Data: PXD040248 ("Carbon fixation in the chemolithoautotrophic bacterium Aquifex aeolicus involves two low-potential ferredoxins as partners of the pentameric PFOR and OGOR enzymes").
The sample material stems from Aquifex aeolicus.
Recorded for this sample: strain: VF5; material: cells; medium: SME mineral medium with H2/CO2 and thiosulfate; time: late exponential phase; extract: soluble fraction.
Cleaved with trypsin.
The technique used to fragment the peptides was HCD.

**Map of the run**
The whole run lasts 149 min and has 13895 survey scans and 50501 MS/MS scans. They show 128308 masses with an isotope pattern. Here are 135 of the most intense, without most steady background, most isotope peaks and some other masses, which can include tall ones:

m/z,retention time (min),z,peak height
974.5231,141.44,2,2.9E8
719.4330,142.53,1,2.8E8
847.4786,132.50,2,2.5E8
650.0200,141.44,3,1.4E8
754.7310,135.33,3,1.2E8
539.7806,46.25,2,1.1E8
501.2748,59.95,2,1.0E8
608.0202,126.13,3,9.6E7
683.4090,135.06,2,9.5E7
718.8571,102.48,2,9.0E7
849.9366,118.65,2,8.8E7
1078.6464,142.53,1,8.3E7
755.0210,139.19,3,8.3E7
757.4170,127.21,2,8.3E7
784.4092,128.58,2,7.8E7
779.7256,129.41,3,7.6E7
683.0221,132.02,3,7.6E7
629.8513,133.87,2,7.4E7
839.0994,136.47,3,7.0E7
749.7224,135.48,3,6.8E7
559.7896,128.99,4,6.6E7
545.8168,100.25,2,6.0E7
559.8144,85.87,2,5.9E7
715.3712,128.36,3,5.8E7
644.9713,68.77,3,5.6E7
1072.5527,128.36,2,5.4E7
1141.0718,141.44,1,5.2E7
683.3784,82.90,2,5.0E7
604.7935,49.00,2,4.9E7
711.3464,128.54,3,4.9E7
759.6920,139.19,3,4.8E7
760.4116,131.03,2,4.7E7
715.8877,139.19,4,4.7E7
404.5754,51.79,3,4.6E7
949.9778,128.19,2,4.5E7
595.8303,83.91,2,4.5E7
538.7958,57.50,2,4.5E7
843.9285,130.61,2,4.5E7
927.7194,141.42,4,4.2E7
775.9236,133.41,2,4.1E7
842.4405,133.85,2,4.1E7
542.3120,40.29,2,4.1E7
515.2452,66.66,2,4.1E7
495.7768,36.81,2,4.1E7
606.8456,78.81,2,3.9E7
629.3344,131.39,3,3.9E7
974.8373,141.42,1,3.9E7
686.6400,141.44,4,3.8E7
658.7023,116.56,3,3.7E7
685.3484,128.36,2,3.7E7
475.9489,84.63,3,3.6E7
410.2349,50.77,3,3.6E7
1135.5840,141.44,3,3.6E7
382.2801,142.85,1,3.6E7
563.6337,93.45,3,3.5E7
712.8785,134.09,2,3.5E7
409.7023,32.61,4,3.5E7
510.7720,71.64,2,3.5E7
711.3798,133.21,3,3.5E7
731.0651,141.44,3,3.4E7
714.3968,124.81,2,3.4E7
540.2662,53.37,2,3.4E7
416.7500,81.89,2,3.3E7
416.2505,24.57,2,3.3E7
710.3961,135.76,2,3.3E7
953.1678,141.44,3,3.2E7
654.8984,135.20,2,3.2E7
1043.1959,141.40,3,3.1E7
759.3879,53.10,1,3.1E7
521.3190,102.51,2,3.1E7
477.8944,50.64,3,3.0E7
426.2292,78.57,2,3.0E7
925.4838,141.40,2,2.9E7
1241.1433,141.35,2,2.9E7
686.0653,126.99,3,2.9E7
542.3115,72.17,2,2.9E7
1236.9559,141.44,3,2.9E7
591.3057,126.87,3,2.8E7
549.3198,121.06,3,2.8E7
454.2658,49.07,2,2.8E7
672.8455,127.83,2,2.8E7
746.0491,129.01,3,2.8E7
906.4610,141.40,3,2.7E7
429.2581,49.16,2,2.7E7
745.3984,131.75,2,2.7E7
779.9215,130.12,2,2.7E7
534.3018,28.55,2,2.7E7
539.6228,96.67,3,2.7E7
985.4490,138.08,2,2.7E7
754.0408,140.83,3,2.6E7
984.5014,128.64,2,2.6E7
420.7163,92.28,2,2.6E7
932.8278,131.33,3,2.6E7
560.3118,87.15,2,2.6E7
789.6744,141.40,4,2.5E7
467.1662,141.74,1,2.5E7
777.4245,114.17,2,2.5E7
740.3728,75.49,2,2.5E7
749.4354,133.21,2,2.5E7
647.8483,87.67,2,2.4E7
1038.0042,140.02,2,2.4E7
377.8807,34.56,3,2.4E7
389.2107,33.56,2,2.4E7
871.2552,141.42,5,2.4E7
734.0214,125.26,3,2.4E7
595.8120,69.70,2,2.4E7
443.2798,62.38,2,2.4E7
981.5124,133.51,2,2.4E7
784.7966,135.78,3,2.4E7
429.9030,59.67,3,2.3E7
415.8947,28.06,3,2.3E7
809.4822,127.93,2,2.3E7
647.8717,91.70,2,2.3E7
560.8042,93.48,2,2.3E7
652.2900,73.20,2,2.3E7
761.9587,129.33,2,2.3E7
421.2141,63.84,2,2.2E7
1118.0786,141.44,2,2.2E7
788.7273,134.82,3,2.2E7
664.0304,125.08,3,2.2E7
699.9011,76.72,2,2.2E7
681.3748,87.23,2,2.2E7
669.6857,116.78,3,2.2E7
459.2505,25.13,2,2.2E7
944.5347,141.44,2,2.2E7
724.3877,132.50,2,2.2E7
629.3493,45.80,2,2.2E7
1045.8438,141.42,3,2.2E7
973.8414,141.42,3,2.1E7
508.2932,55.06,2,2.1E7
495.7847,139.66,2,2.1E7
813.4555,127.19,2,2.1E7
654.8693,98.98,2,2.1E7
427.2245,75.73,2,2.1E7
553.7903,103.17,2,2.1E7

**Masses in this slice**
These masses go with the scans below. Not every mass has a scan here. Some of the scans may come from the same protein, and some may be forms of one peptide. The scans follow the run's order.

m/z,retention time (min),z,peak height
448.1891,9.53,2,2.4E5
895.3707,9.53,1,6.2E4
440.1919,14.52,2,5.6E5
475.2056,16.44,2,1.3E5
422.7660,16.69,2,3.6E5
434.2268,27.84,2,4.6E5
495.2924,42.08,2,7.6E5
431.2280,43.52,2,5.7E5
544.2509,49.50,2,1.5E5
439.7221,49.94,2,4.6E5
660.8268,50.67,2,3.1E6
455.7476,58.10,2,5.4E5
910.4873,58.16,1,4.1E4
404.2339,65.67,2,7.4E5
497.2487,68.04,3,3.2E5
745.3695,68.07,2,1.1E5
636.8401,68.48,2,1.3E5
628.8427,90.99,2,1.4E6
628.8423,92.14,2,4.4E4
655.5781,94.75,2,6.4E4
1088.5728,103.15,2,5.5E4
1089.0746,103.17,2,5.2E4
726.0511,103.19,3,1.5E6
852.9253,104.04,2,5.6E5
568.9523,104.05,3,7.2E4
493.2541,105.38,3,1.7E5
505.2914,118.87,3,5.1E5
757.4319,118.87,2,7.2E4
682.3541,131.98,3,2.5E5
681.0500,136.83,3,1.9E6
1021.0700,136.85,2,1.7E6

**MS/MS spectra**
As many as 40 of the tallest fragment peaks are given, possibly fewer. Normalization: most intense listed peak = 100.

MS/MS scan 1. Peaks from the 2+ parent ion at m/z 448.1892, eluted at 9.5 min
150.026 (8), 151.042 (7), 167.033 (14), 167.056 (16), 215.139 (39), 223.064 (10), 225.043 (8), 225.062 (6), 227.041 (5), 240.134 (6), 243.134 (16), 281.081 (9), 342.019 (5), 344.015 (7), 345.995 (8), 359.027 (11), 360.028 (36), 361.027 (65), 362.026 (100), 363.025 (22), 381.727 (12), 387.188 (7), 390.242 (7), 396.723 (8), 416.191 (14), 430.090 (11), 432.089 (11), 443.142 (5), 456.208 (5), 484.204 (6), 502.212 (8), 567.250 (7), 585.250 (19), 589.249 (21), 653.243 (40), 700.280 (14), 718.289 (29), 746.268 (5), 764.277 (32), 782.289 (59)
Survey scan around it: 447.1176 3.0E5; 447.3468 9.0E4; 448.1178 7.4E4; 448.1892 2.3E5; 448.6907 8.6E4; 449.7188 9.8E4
Assigned peaks: a2 at 215.139, b2 at 243.134, y2 at 281.081, int. EKE at 387.188, p-64^2 at 416.191, int. EKED at 502.212, y5-64 at 589.249, y5 at 653.243, y6-64 at 718.289, y6-18 at 764.277, y6 at 782.289
Peptide call: IEKEDM(+15.99)D
Probability correct: 95%
Protein: Fructose-1,6-bisphosphate aldolase/phosphatase (fbp, O67659)

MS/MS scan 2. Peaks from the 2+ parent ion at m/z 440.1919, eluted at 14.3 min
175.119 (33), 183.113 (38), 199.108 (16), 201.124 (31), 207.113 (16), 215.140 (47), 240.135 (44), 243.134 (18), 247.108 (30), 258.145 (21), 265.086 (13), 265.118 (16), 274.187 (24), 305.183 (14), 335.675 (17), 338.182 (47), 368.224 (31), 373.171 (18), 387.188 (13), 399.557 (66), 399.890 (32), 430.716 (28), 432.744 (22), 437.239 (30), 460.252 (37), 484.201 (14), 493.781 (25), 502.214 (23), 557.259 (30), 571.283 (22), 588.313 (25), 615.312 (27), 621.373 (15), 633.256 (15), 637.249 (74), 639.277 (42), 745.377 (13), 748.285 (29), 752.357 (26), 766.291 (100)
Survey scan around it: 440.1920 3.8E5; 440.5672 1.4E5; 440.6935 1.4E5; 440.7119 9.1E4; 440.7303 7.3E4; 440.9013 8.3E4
Relative to scan 1, this peptide measures about 15.99 Da lighter. The peaks in common include scan 1's b2. Moved by the same mass: that scan's y2 to 265.086, y5 to 637.249, y6 to 766.291.
Assigned peaks: a2 at 215.140, b2 at 243.134, y2 at 265.086, int. KED at 373.171, int. EKE at 387.188, int. EKED at 502.214, y5 at 637.249, y6-18 at 748.285, y6 at 766.291
Peptide call: IEKEDMD
Probability correct: 75%
Protein: Fructose-1,6-bisphosphate aldolase/phosphatase (fbp, O67659), if the peptide is right

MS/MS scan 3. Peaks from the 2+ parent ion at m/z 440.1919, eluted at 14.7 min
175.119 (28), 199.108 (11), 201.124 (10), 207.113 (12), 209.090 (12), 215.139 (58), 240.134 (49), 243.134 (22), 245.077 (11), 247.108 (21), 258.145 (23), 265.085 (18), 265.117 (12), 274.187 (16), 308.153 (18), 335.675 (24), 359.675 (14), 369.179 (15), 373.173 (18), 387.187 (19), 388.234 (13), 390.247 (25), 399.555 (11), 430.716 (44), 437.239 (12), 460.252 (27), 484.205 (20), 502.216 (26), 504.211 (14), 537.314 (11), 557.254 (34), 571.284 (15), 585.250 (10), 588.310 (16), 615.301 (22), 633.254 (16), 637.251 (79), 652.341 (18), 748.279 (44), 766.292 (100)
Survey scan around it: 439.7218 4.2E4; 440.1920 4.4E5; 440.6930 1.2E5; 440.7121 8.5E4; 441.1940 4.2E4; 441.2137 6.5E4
Compared with scan 1, the neutral mass is about 15.99 Da lighter. Recurring here: scan 1's b2. Moved by the same mass: that scan's y2 to 265.085, y5 to 637.251, y6 to 766.292.
Assigned peaks: a2 at 215.139, b2 at 243.134, y2 at 265.085, b5^2 at 308.153, int. EKE-18 at 369.179, int. KED at 373.173, int. EKE at 387.187, int. EKED at 502.216, int. KEDM at 504.211, b5 at 615.301, y5 at 637.251, y6-18 at 748.279, y6 at 766.292
Peptide call: IEKEDMD
Probability correct: 65%
Protein: Fructose-1,6-bisphosphate aldolase/phosphatase (fbp, O67659), if the peptide is right

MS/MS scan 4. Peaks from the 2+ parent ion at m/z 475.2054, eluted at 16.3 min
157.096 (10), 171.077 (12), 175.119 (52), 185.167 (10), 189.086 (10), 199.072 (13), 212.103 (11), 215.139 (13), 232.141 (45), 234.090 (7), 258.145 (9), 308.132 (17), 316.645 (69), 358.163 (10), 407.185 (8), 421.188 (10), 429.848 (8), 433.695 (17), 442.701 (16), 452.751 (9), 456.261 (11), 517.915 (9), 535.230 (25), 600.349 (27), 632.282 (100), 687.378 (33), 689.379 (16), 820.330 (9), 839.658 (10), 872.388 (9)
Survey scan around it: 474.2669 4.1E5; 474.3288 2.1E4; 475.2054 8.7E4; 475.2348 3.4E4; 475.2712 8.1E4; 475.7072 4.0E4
Assigned peaks: y1 at 175.119, a2 at 189.086, b2-18 at 199.072, int. PN at 212.103, y5-17^2 at 308.132, y5^2 at 316.645, y6-18^2 at 358.163, y3 at 421.188, y4 at 535.230, y5 at 632.282
Peptide call: ESTPNMDR
Probability correct: 99%
Protein: 4-hydroxy-tetrahydrodipicolinate synthase (dapA, O67216)

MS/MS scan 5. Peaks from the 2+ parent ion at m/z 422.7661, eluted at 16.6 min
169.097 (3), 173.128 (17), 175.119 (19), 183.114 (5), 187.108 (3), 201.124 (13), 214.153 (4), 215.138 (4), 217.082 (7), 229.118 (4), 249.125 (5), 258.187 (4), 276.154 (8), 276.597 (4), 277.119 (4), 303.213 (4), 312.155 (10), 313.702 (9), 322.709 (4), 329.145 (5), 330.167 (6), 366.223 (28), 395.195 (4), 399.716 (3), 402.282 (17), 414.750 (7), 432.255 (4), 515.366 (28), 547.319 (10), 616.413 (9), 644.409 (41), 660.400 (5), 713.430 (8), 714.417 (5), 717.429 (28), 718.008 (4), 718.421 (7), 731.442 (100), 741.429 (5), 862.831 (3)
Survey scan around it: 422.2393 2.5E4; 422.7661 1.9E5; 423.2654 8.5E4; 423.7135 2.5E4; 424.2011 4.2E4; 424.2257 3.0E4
Assigned peaks: a2 at 173.128, y1 at 175.119, b2-18 at 183.114, b2 at 201.124, int. SE at 217.082, y4^2 at 258.187, y2 at 303.213, b3-18 at 312.155, y5-18^2 at 313.702, y5^2 at 322.709, b3 at 330.167, y6^2 at 366.223, y3 at 402.282, y4 at 515.366, y5 at 644.409, y6-18 at 713.430, y6-17 at 714.417, y6 at 731.442
Peptide call: ISEIVKR
Probability correct: 75%
Lower-ranked matches: LSELVKR (confidence 25%)
Protein: 4-hydroxy-tetrahydrodipicolinate synthase (dapA, O67216)

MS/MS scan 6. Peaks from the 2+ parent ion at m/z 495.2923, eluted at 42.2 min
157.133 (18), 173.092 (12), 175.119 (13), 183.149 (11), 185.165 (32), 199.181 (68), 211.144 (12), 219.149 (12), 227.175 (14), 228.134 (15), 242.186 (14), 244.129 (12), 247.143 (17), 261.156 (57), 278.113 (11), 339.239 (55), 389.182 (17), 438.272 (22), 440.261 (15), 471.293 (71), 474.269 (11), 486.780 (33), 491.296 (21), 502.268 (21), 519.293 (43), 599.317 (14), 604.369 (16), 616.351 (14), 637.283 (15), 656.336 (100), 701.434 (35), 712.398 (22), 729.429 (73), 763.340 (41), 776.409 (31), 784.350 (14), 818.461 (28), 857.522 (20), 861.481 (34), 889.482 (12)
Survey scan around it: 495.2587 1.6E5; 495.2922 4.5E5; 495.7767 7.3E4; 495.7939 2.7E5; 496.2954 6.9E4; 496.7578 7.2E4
Assigned peaks: y2-17 at 244.129, y2 at 261.156, int. PLK at 339.239, b3-17 at 389.182, int. NLPL at 438.272, y4 at 471.293, p-17^2 at 486.780, a4 at 491.296, b4-17 at 502.268, b4 at 519.293, b5-17 at 599.317, b5 at 616.351, a6 at 701.434, b6-17 at 712.398, b6 at 729.429, b7 at 857.522, y7 at 861.481
Peptide call: KYNLPLKN
Probability correct: 99%
Protein: 4-hydroxy-tetrahydrodipicolinate synthase (dapA, O67216)

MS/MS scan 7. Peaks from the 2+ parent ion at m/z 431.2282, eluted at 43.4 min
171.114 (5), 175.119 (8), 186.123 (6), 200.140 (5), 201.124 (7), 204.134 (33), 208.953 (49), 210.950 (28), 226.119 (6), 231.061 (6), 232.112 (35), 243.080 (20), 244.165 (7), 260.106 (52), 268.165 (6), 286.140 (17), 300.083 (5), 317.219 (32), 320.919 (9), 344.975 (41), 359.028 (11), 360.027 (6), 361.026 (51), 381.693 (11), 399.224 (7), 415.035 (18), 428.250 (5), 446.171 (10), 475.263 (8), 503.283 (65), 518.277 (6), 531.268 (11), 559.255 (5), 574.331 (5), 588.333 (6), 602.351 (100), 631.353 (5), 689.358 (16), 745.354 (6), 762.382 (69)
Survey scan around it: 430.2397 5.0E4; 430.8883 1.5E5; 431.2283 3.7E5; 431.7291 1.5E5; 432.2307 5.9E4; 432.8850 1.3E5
Assigned peaks: y2-18 at 186.123, y2 at 204.134, a2 at 232.112, b2 at 260.106, y3 at 317.219, y7^2 at 381.693, int. VGEL at 399.224, y4-18 at 428.250, int. C(+57.02)VGE at 446.171, y5 at 503.283, y6 at 602.351, y7-17 at 745.354, y7 at 762.382
Peptide call: VC(+57.02)VGELGK
Probability correct: 99%
Protein: Pantothenate synthetase (panC, O67891)
Likely also present: GIDVSNVR, charge 2, m/z 430.24; its peaks: b2 at 171.114, y1 at 175.119, b3 at 286.140, y4 at 475.263, y5 at 574.331, y6 at 689.358

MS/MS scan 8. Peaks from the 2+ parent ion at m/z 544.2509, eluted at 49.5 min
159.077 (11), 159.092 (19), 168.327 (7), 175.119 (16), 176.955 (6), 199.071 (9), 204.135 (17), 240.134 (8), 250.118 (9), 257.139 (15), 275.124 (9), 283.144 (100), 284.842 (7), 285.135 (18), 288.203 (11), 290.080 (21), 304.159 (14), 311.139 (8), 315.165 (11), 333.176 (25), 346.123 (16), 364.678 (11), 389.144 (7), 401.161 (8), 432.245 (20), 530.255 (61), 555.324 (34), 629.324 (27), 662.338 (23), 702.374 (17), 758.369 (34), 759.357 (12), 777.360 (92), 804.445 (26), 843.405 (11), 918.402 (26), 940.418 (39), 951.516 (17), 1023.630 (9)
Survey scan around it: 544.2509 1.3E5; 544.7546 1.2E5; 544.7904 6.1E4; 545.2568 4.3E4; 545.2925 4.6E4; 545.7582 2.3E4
Assigned peaks: a2 at 283.144, b2 at 311.139, y2-18 at 315.165, y2 at 333.176, int. DTE at 346.123, y3 at 432.245, y5 at 662.338, y6-18 at 759.357, y6 at 777.360, y7 at 940.418
Peptide call: FYDTEVE(+57.02)K
Probability correct: 55%
Lower-ranked matches: FYDTEVEK(+57.02) (confidence 20%)
Protein: Fructose-1,6-bisphosphate aldolase/phosphatase (fbp, O67659), if the peptide is right

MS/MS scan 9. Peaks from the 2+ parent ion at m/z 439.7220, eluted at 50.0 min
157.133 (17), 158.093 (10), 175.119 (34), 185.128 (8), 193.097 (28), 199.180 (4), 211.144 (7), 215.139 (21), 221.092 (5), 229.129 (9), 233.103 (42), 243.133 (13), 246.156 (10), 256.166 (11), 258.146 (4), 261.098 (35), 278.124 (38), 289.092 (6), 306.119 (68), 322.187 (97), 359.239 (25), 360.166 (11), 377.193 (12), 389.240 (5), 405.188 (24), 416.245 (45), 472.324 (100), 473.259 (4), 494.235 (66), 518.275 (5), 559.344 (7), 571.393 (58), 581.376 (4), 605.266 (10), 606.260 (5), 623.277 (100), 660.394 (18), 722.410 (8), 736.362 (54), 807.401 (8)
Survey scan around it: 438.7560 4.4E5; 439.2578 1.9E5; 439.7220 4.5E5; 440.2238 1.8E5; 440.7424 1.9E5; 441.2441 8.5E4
Assigned peaks: y1-17 at 158.093, y1 at 175.119, b3 at 256.166, y2 at 322.187, y4 at 494.235, y5-18 at 605.266, y5 at 623.277, y6 at 736.362, y7 at 807.401
Peptide call: AALEGDFR
Probability correct: 99%
Protein: 4-hydroxy-tetrahydrodipicolinate synthase (dapA, O67216)

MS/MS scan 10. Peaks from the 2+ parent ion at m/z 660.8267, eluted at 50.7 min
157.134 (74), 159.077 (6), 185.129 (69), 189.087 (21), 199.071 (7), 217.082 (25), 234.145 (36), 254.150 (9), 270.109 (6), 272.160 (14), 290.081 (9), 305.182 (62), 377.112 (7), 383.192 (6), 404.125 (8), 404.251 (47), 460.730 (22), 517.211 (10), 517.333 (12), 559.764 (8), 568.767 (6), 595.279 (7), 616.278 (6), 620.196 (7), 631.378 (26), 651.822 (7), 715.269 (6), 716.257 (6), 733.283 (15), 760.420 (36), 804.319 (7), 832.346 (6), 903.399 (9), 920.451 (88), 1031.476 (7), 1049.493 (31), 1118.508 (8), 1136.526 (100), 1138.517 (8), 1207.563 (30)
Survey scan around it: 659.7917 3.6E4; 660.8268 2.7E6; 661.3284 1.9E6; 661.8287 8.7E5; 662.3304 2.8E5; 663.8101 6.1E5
Assigned peaks: a2 at 157.134, int. AS at 159.077, b2 at 185.129, int. SE-28 at 189.087, int. SE-18 at 199.071, int. SE at 217.082, y2 at 234.145, b3-18 at 254.150, b3 at 272.160, int. EC(+57.02) at 290.081, y3 at 305.182, int. SEC(+57.02) at 377.112, b4-18 at 383.192, int. C(+57.02)EN at 404.125, y4 at 404.251, y8^2 at 460.730, int. C(+57.02)ENI at 517.211, y5 at 517.333, y10-18^2 at 559.764, y10^2 at 568.767, y11-18^2 at 595.279, y6 at 631.378, p-18^2 at 651.822, y7 at 760.420, b7 at 804.319, y8 at 920.451, y9-18 at 1031.476, y9 at 1049.493, y10-18 at 1118.508, y10 at 1136.526, y11 at 1207.563
Peptide call: LASEC(+57.02)ENIVASK
Probability correct: 99%
Protein: 4-hydroxy-tetrahydrodipicolinate synthase (dapA, O67216)

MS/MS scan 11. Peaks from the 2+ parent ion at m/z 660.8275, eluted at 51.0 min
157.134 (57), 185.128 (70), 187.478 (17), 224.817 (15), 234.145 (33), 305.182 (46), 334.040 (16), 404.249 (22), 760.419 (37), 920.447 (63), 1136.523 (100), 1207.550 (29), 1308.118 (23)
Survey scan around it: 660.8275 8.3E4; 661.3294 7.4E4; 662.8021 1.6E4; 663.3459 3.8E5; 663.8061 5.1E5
The same precursor as scan 10 and at about the same time. Shared peaks include that scan's b2, y2, y3, y4, y7, y8, y10 and y11.
Assigned peaks: a2 at 157.134, b2 at 185.128, y2 at 234.145, y3 at 305.182, y4 at 404.249, y7 at 760.419, y8 at 920.447, y10 at 1136.523, y11 at 1207.550
Peptide call: LASEC(+57.02)ENIVASK
Probability correct: 99%
Protein: 4-hydroxy-tetrahydrodipicolinate synthase (dapA, O67216)

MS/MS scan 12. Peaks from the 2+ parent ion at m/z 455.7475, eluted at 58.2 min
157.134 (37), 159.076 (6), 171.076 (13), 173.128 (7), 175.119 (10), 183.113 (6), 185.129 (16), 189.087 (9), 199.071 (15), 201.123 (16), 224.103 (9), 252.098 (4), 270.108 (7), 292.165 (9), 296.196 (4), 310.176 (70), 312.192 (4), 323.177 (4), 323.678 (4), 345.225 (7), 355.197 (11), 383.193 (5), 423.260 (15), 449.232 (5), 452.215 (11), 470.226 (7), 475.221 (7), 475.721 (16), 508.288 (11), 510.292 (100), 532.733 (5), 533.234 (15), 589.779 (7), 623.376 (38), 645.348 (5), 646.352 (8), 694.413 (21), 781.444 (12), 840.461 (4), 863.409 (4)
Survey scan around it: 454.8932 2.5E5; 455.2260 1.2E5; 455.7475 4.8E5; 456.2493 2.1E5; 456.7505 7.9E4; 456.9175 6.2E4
Assigned peaks: int. AL-28 at 157.134, int. SA at 159.076, int. LS-28 at 173.128, int. LS-18 at 183.113, int. AL at 185.129, a2 at 189.087, b2-18 at 199.071, int. LS at 201.123, b3-18 at 270.108, y2-18 at 292.165, y2 at 310.176, y5^2 at 312.192, b4-18 at 383.193, y3 at 423.260, b5-18 at 470.226, y4 at 510.292, y5 at 623.376, y6 at 694.413, y7 at 781.444
Peptide call: ESALSIYK
Probability correct: 99%
Protein: Pantothenate synthetase (panC, O67891)

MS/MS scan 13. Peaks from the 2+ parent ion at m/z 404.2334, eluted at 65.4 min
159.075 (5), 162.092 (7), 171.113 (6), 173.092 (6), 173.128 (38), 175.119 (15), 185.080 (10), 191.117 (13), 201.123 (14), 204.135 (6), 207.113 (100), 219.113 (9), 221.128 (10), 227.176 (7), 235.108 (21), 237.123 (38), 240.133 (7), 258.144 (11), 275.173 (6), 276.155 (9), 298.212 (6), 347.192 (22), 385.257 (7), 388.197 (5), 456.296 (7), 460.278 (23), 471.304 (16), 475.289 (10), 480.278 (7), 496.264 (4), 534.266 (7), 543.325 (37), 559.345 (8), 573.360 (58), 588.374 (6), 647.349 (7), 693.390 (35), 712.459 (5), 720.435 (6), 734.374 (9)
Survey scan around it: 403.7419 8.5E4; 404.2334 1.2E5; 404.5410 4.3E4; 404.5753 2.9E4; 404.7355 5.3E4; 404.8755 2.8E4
Assigned peaks: a2 at 207.113, int. LL at 227.176, b2 at 235.108, y2-18 at 258.144, y2 at 276.155, int. LLA at 298.212, y3 at 347.192, y4 at 460.278, y5 at 573.360, y6 at 720.435
Peptide call: SFLLAEK
Probability correct: 99%
Protein: Pantothenate synthetase (panC, O67891)

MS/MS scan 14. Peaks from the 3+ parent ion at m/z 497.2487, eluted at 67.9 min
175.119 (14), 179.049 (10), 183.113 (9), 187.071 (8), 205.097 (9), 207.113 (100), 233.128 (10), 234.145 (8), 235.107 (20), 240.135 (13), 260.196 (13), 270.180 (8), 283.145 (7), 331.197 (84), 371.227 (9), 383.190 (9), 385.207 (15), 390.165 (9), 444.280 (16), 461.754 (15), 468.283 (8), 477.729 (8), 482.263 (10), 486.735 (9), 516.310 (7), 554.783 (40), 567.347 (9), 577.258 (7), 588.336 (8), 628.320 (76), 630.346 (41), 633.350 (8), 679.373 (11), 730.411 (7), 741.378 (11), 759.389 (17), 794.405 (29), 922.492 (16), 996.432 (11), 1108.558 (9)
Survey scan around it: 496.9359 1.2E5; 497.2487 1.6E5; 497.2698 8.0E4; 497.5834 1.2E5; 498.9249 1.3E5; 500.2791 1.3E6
Assigned peaks: int. GE at 187.071, int. FG at 205.097, a2 at 207.113, b2 at 235.107, y2 at 260.196, y3-17 at 371.227, y7^2 at 461.754, y4 at 516.310, y9^2 at 554.783, y10^2 at 628.320, y5 at 679.373, y6 at 794.405, y7 at 922.492, y9 at 1108.558
Peptide call: AYFGEKDYQQLK
Probability correct: 99%
Protein: Pantothenate synthetase (panC, O67891)

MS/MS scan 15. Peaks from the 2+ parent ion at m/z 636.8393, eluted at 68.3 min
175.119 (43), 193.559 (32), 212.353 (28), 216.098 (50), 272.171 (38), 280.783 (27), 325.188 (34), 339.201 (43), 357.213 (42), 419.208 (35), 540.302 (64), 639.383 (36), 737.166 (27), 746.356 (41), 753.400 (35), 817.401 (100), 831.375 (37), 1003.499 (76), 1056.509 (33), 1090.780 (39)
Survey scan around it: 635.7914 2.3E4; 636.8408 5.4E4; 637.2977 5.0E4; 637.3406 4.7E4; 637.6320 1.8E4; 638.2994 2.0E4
Assigned peaks: y1 at 175.119, y2 at 272.171, b4-18 at 339.201, b4 at 357.213, y3 at 419.208, y6 at 746.356, y7-64 at 753.400, y7 at 817.401, y9 at 1003.499
Peptide call: GVISVANNVM(+15.99)PR
Probability correct: 99%
Protein: 4-hydroxy-tetrahydrodipicolinate synthase (dapA, O67216)

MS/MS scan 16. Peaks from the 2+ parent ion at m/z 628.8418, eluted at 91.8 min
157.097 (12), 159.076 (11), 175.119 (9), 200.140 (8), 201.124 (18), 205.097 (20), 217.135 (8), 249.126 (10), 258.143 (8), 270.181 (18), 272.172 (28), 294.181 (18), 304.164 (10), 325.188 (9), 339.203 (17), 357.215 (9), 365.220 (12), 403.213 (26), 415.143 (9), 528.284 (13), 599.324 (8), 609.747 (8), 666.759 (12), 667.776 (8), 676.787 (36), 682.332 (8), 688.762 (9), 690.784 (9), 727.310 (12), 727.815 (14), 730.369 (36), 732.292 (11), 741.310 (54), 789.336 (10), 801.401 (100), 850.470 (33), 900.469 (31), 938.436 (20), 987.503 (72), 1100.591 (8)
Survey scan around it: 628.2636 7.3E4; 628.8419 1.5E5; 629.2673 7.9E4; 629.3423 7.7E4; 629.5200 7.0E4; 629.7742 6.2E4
Against scan 15, this peptide measures about 15.99 Da lighter. Shared peaks include that scan's b4, y1 and y2. Moved by the same mass: that scan's y3 to 403.213, y6 to 730.369, y7 to 801.401, y9 to 987.503.
Assigned peaks: b2 at 157.097, y1 at 175.119, int. IS at 201.124, int. SVA at 258.143, b3 at 270.181, y2 at 272.172, b4-18 at 339.203, b4 at 357.215, y3 at 403.213, y6 at 730.369, y7 at 801.401, y8 at 900.469, y9 at 987.503, y10 at 1100.591
Peptide call: GVISVANNVMPR
Probability correct: 99%
Protein: 4-hydroxy-tetrahydrodipicolinate synthase (dapA, O67216)

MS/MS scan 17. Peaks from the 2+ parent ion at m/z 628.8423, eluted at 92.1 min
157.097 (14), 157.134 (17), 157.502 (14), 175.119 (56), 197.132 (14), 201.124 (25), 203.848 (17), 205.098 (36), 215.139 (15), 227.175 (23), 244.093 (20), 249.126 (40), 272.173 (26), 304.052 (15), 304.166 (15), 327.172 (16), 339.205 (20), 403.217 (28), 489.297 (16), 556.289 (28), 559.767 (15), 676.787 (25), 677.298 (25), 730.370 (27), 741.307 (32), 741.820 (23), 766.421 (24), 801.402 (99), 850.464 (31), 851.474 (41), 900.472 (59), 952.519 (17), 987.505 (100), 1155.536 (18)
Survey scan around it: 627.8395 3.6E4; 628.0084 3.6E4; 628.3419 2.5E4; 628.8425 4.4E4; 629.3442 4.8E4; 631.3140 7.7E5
The same precursor as scan 16 and at about the same time. The peaks in common include that scan's b2, y1, y2, y3, y6, y7, y8 and y9.
Assigned peaks: b2 at 157.097, y1 at 175.119, int. IS at 201.124, y2 at 272.173, b4-18 at 339.205, y3 at 403.217, y6 at 730.370, y7 at 801.402, y8 at 900.472, y9 at 987.505
Peptide call: GVISVANNVMPR
Probability correct: 99%
Protein: 4-hydroxy-tetrahydrodipicolinate synthase (dapA, O67216)

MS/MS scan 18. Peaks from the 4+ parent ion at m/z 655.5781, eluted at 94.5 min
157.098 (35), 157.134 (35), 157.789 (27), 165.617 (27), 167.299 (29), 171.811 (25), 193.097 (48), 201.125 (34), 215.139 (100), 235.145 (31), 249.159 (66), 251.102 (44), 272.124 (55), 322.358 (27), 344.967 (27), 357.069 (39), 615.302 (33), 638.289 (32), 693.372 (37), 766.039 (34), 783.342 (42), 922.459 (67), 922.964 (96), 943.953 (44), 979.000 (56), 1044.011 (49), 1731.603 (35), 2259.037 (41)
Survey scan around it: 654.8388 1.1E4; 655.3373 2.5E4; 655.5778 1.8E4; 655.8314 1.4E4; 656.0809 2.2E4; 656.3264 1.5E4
Assigned peaks: b2 at 157.098, b3 at 272.124, y16^3 at 615.302, y12^2 at 693.372, y16^2 at 922.459, y16^2 13C at 922.964, y17^2 at 979.000
Peptide call: GVDYVEITDQNLNPKETVEKGDR
Probability correct: 60%
Protein: Pantothenate synthetase (panC, O67891), if the peptide is right

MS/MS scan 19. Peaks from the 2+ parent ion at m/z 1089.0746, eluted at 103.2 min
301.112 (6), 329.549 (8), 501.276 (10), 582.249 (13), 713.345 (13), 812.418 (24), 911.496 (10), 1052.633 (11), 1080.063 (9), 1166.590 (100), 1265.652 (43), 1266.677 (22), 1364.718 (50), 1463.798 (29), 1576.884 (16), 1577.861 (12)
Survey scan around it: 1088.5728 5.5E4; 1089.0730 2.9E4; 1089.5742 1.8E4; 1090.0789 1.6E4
Assigned peaks: int. GADG at 301.112, y4 at 501.276, b7-18 at 582.249, b8 at 713.345, b9 at 812.418, b10 at 911.496, p-17^2 at 1080.063, y9 at 1166.590, y10 at 1265.652, y11 at 1364.718, y12 at 1463.798, y13 at 1576.884
Peptide call: EVGADGALVVVPYYNKPTQR picked at isotope +1
Probability correct: 90%
Protein: 4-hydroxy-tetrahydrodipicolinate synthase (dapA, O67216)

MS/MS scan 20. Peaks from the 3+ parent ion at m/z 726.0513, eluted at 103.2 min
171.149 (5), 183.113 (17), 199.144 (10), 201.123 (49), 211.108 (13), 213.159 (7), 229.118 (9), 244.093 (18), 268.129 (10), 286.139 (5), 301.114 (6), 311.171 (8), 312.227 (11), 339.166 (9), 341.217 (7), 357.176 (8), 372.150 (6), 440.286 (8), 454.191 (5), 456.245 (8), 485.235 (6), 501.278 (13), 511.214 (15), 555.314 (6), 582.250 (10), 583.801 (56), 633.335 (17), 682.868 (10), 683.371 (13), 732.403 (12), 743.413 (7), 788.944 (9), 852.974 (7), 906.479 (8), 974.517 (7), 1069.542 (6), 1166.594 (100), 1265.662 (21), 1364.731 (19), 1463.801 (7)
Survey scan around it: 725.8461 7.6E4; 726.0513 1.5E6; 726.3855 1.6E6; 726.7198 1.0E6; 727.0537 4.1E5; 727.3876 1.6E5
Assigned peaks: int. VV-28 at 171.149, int. VV at 199.144, a2 at 201.123, b2-18 at 211.108, int. LV at 213.159, b2 at 229.118, int. GAD at 244.093, b3-18 at 268.129, b3 at 286.139, int. GADG at 301.114, int. LVV at 312.227, b4-18 at 339.166, int. GALV at 341.217, b4 at 357.176, b5-18 at 454.191, y4 at 501.278, b6-18 at 511.214, b7-18 at 582.250, y9^2 at 583.801, y10^2 at 633.335, y11^2 at 682.868, y11^2 13C at 683.371, y12^2 at 732.403, y6 at 743.413, y13^2 at 788.944, y15^2 at 852.974, y7 at 906.479, y18^2 at 974.517, y8 at 1069.542, y9 at 1166.594, y10 at 1265.662, y11 at 1364.731, y12 at 1463.801
Peptide call: EVGADGALVVVPYYNKPTQR
Probability correct: 99%
Protein: 4-hydroxy-tetrahydrodipicolinate synthase (dapA, O67216)

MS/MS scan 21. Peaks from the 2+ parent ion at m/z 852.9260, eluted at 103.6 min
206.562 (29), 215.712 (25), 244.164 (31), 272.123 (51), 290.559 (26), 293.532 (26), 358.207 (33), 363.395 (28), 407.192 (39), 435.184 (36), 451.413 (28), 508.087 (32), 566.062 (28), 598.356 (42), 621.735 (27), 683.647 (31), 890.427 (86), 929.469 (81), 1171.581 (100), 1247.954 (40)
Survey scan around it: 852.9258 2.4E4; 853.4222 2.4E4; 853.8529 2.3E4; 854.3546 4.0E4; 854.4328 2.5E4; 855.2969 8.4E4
Assigned peaks: y2 at 244.164, b3 at 272.123, y3 at 358.207, a4 at 407.192, b4 at 435.184, y8 at 929.469, y10 at 1171.581
Peptide call: GVDYVEITDQNLNPK
Probability correct: 90%
Protein: Pantothenate synthetase (panC, O67891)

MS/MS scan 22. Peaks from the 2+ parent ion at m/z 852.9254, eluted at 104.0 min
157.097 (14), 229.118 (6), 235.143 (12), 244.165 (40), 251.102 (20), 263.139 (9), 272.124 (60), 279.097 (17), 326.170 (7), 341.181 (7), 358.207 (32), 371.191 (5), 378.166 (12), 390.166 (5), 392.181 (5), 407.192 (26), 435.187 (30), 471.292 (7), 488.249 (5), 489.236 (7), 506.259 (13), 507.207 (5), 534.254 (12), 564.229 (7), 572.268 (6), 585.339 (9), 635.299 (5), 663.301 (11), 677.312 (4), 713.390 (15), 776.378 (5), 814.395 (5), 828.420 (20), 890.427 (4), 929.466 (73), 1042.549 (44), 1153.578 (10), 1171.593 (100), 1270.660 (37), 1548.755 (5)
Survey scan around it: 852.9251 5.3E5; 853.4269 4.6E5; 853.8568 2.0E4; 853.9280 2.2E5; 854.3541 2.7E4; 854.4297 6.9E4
Same precursor as scan 21 and at about the same time. Recurring here: that scan's b3, b4, y2, y3, y8 and y10.
Assigned peaks: b2 at 157.097, int. VE at 229.118, int. YV-28 at 235.143, y2 at 244.165, int. DY-28 at 251.102, int. YV at 263.139, b3 at 272.124, int. DY at 279.097, y3-17 at 341.181, y3 at 358.207, int. VDY at 378.166, int. YVE at 392.181, a4 at 407.192, b4 at 435.187, y4 at 471.292, a5 at 506.259, int. DYVE at 507.207, b5 at 534.254, y5 at 585.339, a6 at 635.299, b6 at 663.301, y6 at 713.390, b7 at 776.378, y7 at 828.420, y8 at 929.466, y9 at 1042.549, y10-18 at 1153.578, y10 at 1171.593, y11 at 1270.660, y13 at 1548.755
Peptide call: GVDYVEITDQNLNPK
Probability correct: 99%
Protein: Pantothenate synthetase (panC, O67891)

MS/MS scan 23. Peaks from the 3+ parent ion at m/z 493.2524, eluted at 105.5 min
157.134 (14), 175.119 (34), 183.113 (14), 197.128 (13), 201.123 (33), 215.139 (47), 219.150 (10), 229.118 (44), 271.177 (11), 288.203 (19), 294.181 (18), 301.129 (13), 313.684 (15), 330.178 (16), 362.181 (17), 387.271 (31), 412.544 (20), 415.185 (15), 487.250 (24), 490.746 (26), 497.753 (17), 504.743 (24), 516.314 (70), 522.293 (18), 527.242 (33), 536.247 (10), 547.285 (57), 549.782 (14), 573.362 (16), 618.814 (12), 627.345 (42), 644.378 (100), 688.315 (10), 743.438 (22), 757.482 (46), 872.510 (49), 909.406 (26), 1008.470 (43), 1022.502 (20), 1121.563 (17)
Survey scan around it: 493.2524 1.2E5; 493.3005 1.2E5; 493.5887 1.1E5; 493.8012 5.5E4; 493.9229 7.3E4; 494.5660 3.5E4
Assigned peaks: a2 at 215.139, y2 at 294.181, y5^2 at 330.178, b3-18 at 362.181, y9^3 at 412.544, p-18^3 at 487.250, y4 at 522.293, b8-18^2 at 527.242, b8^2 at 536.247, y8^2 at 549.782, b5-18 at 688.315
Peptide call: EIHYYLHDLFK
Probability correct: 98%
Protein: 4-hydroxy-tetrahydrodipicolinate synthase (dapA, O67216)

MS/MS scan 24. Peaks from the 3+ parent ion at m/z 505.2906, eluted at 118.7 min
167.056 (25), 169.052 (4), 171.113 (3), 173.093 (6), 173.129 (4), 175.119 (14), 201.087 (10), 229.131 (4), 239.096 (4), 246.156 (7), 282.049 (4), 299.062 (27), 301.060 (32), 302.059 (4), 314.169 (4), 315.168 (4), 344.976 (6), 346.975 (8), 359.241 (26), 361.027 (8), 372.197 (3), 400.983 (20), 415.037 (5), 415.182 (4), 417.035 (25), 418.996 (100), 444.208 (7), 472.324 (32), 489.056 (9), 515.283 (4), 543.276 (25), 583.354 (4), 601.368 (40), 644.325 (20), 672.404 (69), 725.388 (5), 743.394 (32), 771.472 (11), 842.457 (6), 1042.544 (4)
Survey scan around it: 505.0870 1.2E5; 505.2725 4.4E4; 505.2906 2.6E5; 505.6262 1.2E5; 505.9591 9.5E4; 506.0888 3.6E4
Assigned peaks: int. VA at 171.113, int. AE-28 at 173.093, a2 at 173.129, y1 at 175.119, int. AE at 201.087, y2-17 at 229.131, y2 at 246.156, int. AEI at 314.169, int. KDA at 315.168, y3 at 359.241, b7^2 at 372.197, int. DAEV at 415.182, int. KDAE at 444.208, y4 at 472.324, b5 at 515.283, y5-18 at 583.354, y5 at 601.368, b6 at 644.325, y6 at 672.404, b7-18 at 725.388, b7 at 743.394, y7 at 771.472, b8 at 842.457, b10 at 1042.544
Peptide call: SIKDAEVVAEIIAR
Probability correct: 99%
Protein: Large ribosomal subunit protein uL18 (rplR, O67564)

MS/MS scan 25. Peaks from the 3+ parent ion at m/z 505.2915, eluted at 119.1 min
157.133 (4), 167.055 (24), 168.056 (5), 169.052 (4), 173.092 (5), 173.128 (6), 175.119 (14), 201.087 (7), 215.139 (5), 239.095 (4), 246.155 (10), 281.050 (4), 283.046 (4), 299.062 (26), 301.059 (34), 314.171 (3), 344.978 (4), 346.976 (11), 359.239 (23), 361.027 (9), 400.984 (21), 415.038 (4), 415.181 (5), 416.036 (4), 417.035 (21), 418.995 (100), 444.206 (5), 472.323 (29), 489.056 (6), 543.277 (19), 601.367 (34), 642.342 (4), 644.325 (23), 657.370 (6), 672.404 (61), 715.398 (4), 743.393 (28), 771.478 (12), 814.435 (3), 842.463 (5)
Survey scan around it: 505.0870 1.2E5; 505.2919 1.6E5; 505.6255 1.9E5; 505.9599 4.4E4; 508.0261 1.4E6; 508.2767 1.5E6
Same precursor as scan 24 and at about the same time. Recurring here: that scan's b8, y1, y2, y3, y4, y5, y6 and y7.
Assigned peaks: int. AE-28 at 173.092, a2 at 173.128, y1 at 175.119, int. AE at 201.087, y2 at 246.155, int. AEI at 314.171, y3 at 359.239, int. DAEV at 415.181, int. KDAE at 444.206, y4 at 472.323, y5 at 601.367, b6 at 644.325, y12^2 at 657.370, y6 at 672.404, a7 at 715.398, b7 at 743.393, y7 at 771.478, b8 at 842.463
Peptide call: SIKDAEVVAEIIAR
Probability correct: 99%
Protein: Large ribosomal subunit protein uL18 (rplR, O67564)

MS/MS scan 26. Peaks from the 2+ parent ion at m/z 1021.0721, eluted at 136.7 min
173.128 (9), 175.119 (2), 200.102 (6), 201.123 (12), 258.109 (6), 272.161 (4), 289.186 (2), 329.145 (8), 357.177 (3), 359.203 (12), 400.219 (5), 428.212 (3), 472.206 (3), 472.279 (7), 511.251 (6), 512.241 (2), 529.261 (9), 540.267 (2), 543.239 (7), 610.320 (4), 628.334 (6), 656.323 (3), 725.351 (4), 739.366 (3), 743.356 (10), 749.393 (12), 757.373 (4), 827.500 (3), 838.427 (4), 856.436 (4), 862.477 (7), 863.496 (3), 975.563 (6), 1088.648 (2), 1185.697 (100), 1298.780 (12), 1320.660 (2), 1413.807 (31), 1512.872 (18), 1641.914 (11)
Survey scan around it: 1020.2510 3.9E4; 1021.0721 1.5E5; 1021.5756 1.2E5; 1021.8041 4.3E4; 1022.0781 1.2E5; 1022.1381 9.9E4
Assigned peaks: a2 at 173.128, y1 at 175.119, int. AQ at 200.102, b2 at 201.123, int. QE at 258.109, b3 at 272.161, int. AQE at 329.145, int. QEV at 357.177, y3 at 359.203, b4 at 400.219, int. VAQE at 428.212, int. QEVD at 472.206, b5-18 at 511.251, b5 at 529.261, b6-18 at 610.320, b6 at 628.334, b7-18 at 725.351, b7 at 743.356, y6 at 749.393, b8-18 at 838.427, b8 at 856.436, y7 at 862.477, y8 at 975.563, y9 at 1088.648, y10 at 1185.697, y11 at 1298.780, y12 at 1413.807, y13 at 1512.872, y14 at 1641.914
Peptide call: TVAQEVDIPIIIYNIPSR
Probability correct: 99%
Protein: 4-hydroxy-tetrahydrodipicolinate synthase (dapA, O67216)

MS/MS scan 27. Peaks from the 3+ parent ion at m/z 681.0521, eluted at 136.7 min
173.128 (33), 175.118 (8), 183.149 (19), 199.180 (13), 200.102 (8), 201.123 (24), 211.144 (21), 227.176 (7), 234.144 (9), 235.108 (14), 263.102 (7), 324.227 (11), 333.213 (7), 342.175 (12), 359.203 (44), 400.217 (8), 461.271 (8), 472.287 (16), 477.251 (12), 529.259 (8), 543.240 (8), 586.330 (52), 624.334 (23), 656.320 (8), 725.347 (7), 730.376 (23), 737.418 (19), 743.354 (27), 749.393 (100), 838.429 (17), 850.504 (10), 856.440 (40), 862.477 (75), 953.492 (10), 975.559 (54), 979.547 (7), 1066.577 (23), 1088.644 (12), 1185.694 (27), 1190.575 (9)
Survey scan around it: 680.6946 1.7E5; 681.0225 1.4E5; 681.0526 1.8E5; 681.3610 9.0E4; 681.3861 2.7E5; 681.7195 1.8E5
The same neutral mass as scan 26, in a different charge state and at about the same time. The peaks in common include scan 26's b8, y1, y3, y6, y7, y8, y9 and y10.
Assigned peaks: a2 at 173.128, y1 at 175.118, int. IP-28 at 183.149, int. II-28 at 199.180, int. AQ at 200.102, b2 at 201.123, int. IP at 211.144, int. II at 227.176, int. IPI at 324.227, y3-17 at 342.175, y3 at 359.203, b4 at 400.217, y4 at 472.287, b5 at 529.259, y5 at 586.330, b7-18 at 725.347, b7 at 743.354, y6 at 749.393, b8-18 at 838.429, b8 at 856.440, y7 at 862.477, b9 at 953.492, y8 at 975.559, b10 at 1066.577, y9 at 1088.644, y10 at 1185.694
Peptide call: TVAQEVDIPIIIYNIPSR
Probability correct: 99%
Protein: 4-hydroxy-tetrahydrodipicolinate synthase (dapA, O67216)

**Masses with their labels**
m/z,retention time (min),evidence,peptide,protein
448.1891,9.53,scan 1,IEKEDM(+15.99)D,fbp
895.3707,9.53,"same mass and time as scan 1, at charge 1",IEKEDM(+15.99)D,fbp
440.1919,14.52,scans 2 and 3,IEKEDMD (uncertain),"fbp, if the peptide is right"
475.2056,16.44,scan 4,ESTPNMDR,dapA
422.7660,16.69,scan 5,ISEIVKR (I or L uncertain),dapA
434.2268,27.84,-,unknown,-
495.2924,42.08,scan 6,KYNLPLKN,dapA
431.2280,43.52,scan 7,VC(+57.02)VGELGK,panC
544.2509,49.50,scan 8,FYDTEVE(+57.02)K (uncertain),"fbp, if the peptide is right"
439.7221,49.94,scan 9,AALEGDFR,dapA
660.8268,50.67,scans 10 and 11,LASEC(+57.02)ENIVASK,dapA
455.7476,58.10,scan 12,ESALSIYK,panC
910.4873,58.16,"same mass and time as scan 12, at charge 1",ESALSIYK,panC
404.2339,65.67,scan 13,SFLLAEK,panC
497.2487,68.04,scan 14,AYFGEKDYQQLK,panC
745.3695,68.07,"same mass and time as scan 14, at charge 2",AYFGEKDYQQLK,panC
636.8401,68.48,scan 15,GVISVANNVM(+15.99)PR,dapA
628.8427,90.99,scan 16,GVISVANNVMPR,dapA
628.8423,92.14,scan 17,GVISVANNVMPR,dapA
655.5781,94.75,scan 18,GVDYVEITDQNLNPKETVEKGDR (uncertain),"panC, if the peptide is right"
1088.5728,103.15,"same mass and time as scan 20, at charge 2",EVGADGALVVVPYYNKPTQR,dapA
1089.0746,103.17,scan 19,EVGADGALVVVPYYNKPTQR picked at isotope +1,dapA
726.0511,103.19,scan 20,EVGADGALVVVPYYNKPTQR,dapA
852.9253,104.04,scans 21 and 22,GVDYVEITDQNLNPK,panC
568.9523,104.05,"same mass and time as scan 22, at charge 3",GVDYVEITDQNLNPK,panC
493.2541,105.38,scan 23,EIHYYLHDLFK,dapA
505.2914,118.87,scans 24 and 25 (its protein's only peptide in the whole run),SIKDAEVVAEIIAR,rplR (rests on one peptide)
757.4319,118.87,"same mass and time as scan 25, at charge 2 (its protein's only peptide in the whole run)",SIKDAEVVAEIIAR,rplR (rests on one peptide)
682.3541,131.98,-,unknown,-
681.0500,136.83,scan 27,TVAQEVDIPIIIYNIPSR,dapA
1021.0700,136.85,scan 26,TVAQEVDIPIIIYNIPSR,dapA

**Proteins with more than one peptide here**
- Scans 4, 5, 6, 9, 10, 11, 15, 16, 17, 19, 20, 23, 26 and 27: 9 peptides of 4-hydroxy-tetrahydrodipicolinate synthase (dapA, O67216). These scans cover residues 93-112, 120-137, 150-176, 201-212, 220-227, 231-241 and 287-294 of its 294 residues.
- Scans 7, 12, 13, 14, 21 and 22: 5 peptides of Pantothenate synthetase (panC, O67891). These scans cover residues 108-115, 145-156, 198-212 and 240-254 of its 282 residues. Scan 18 may belong here too.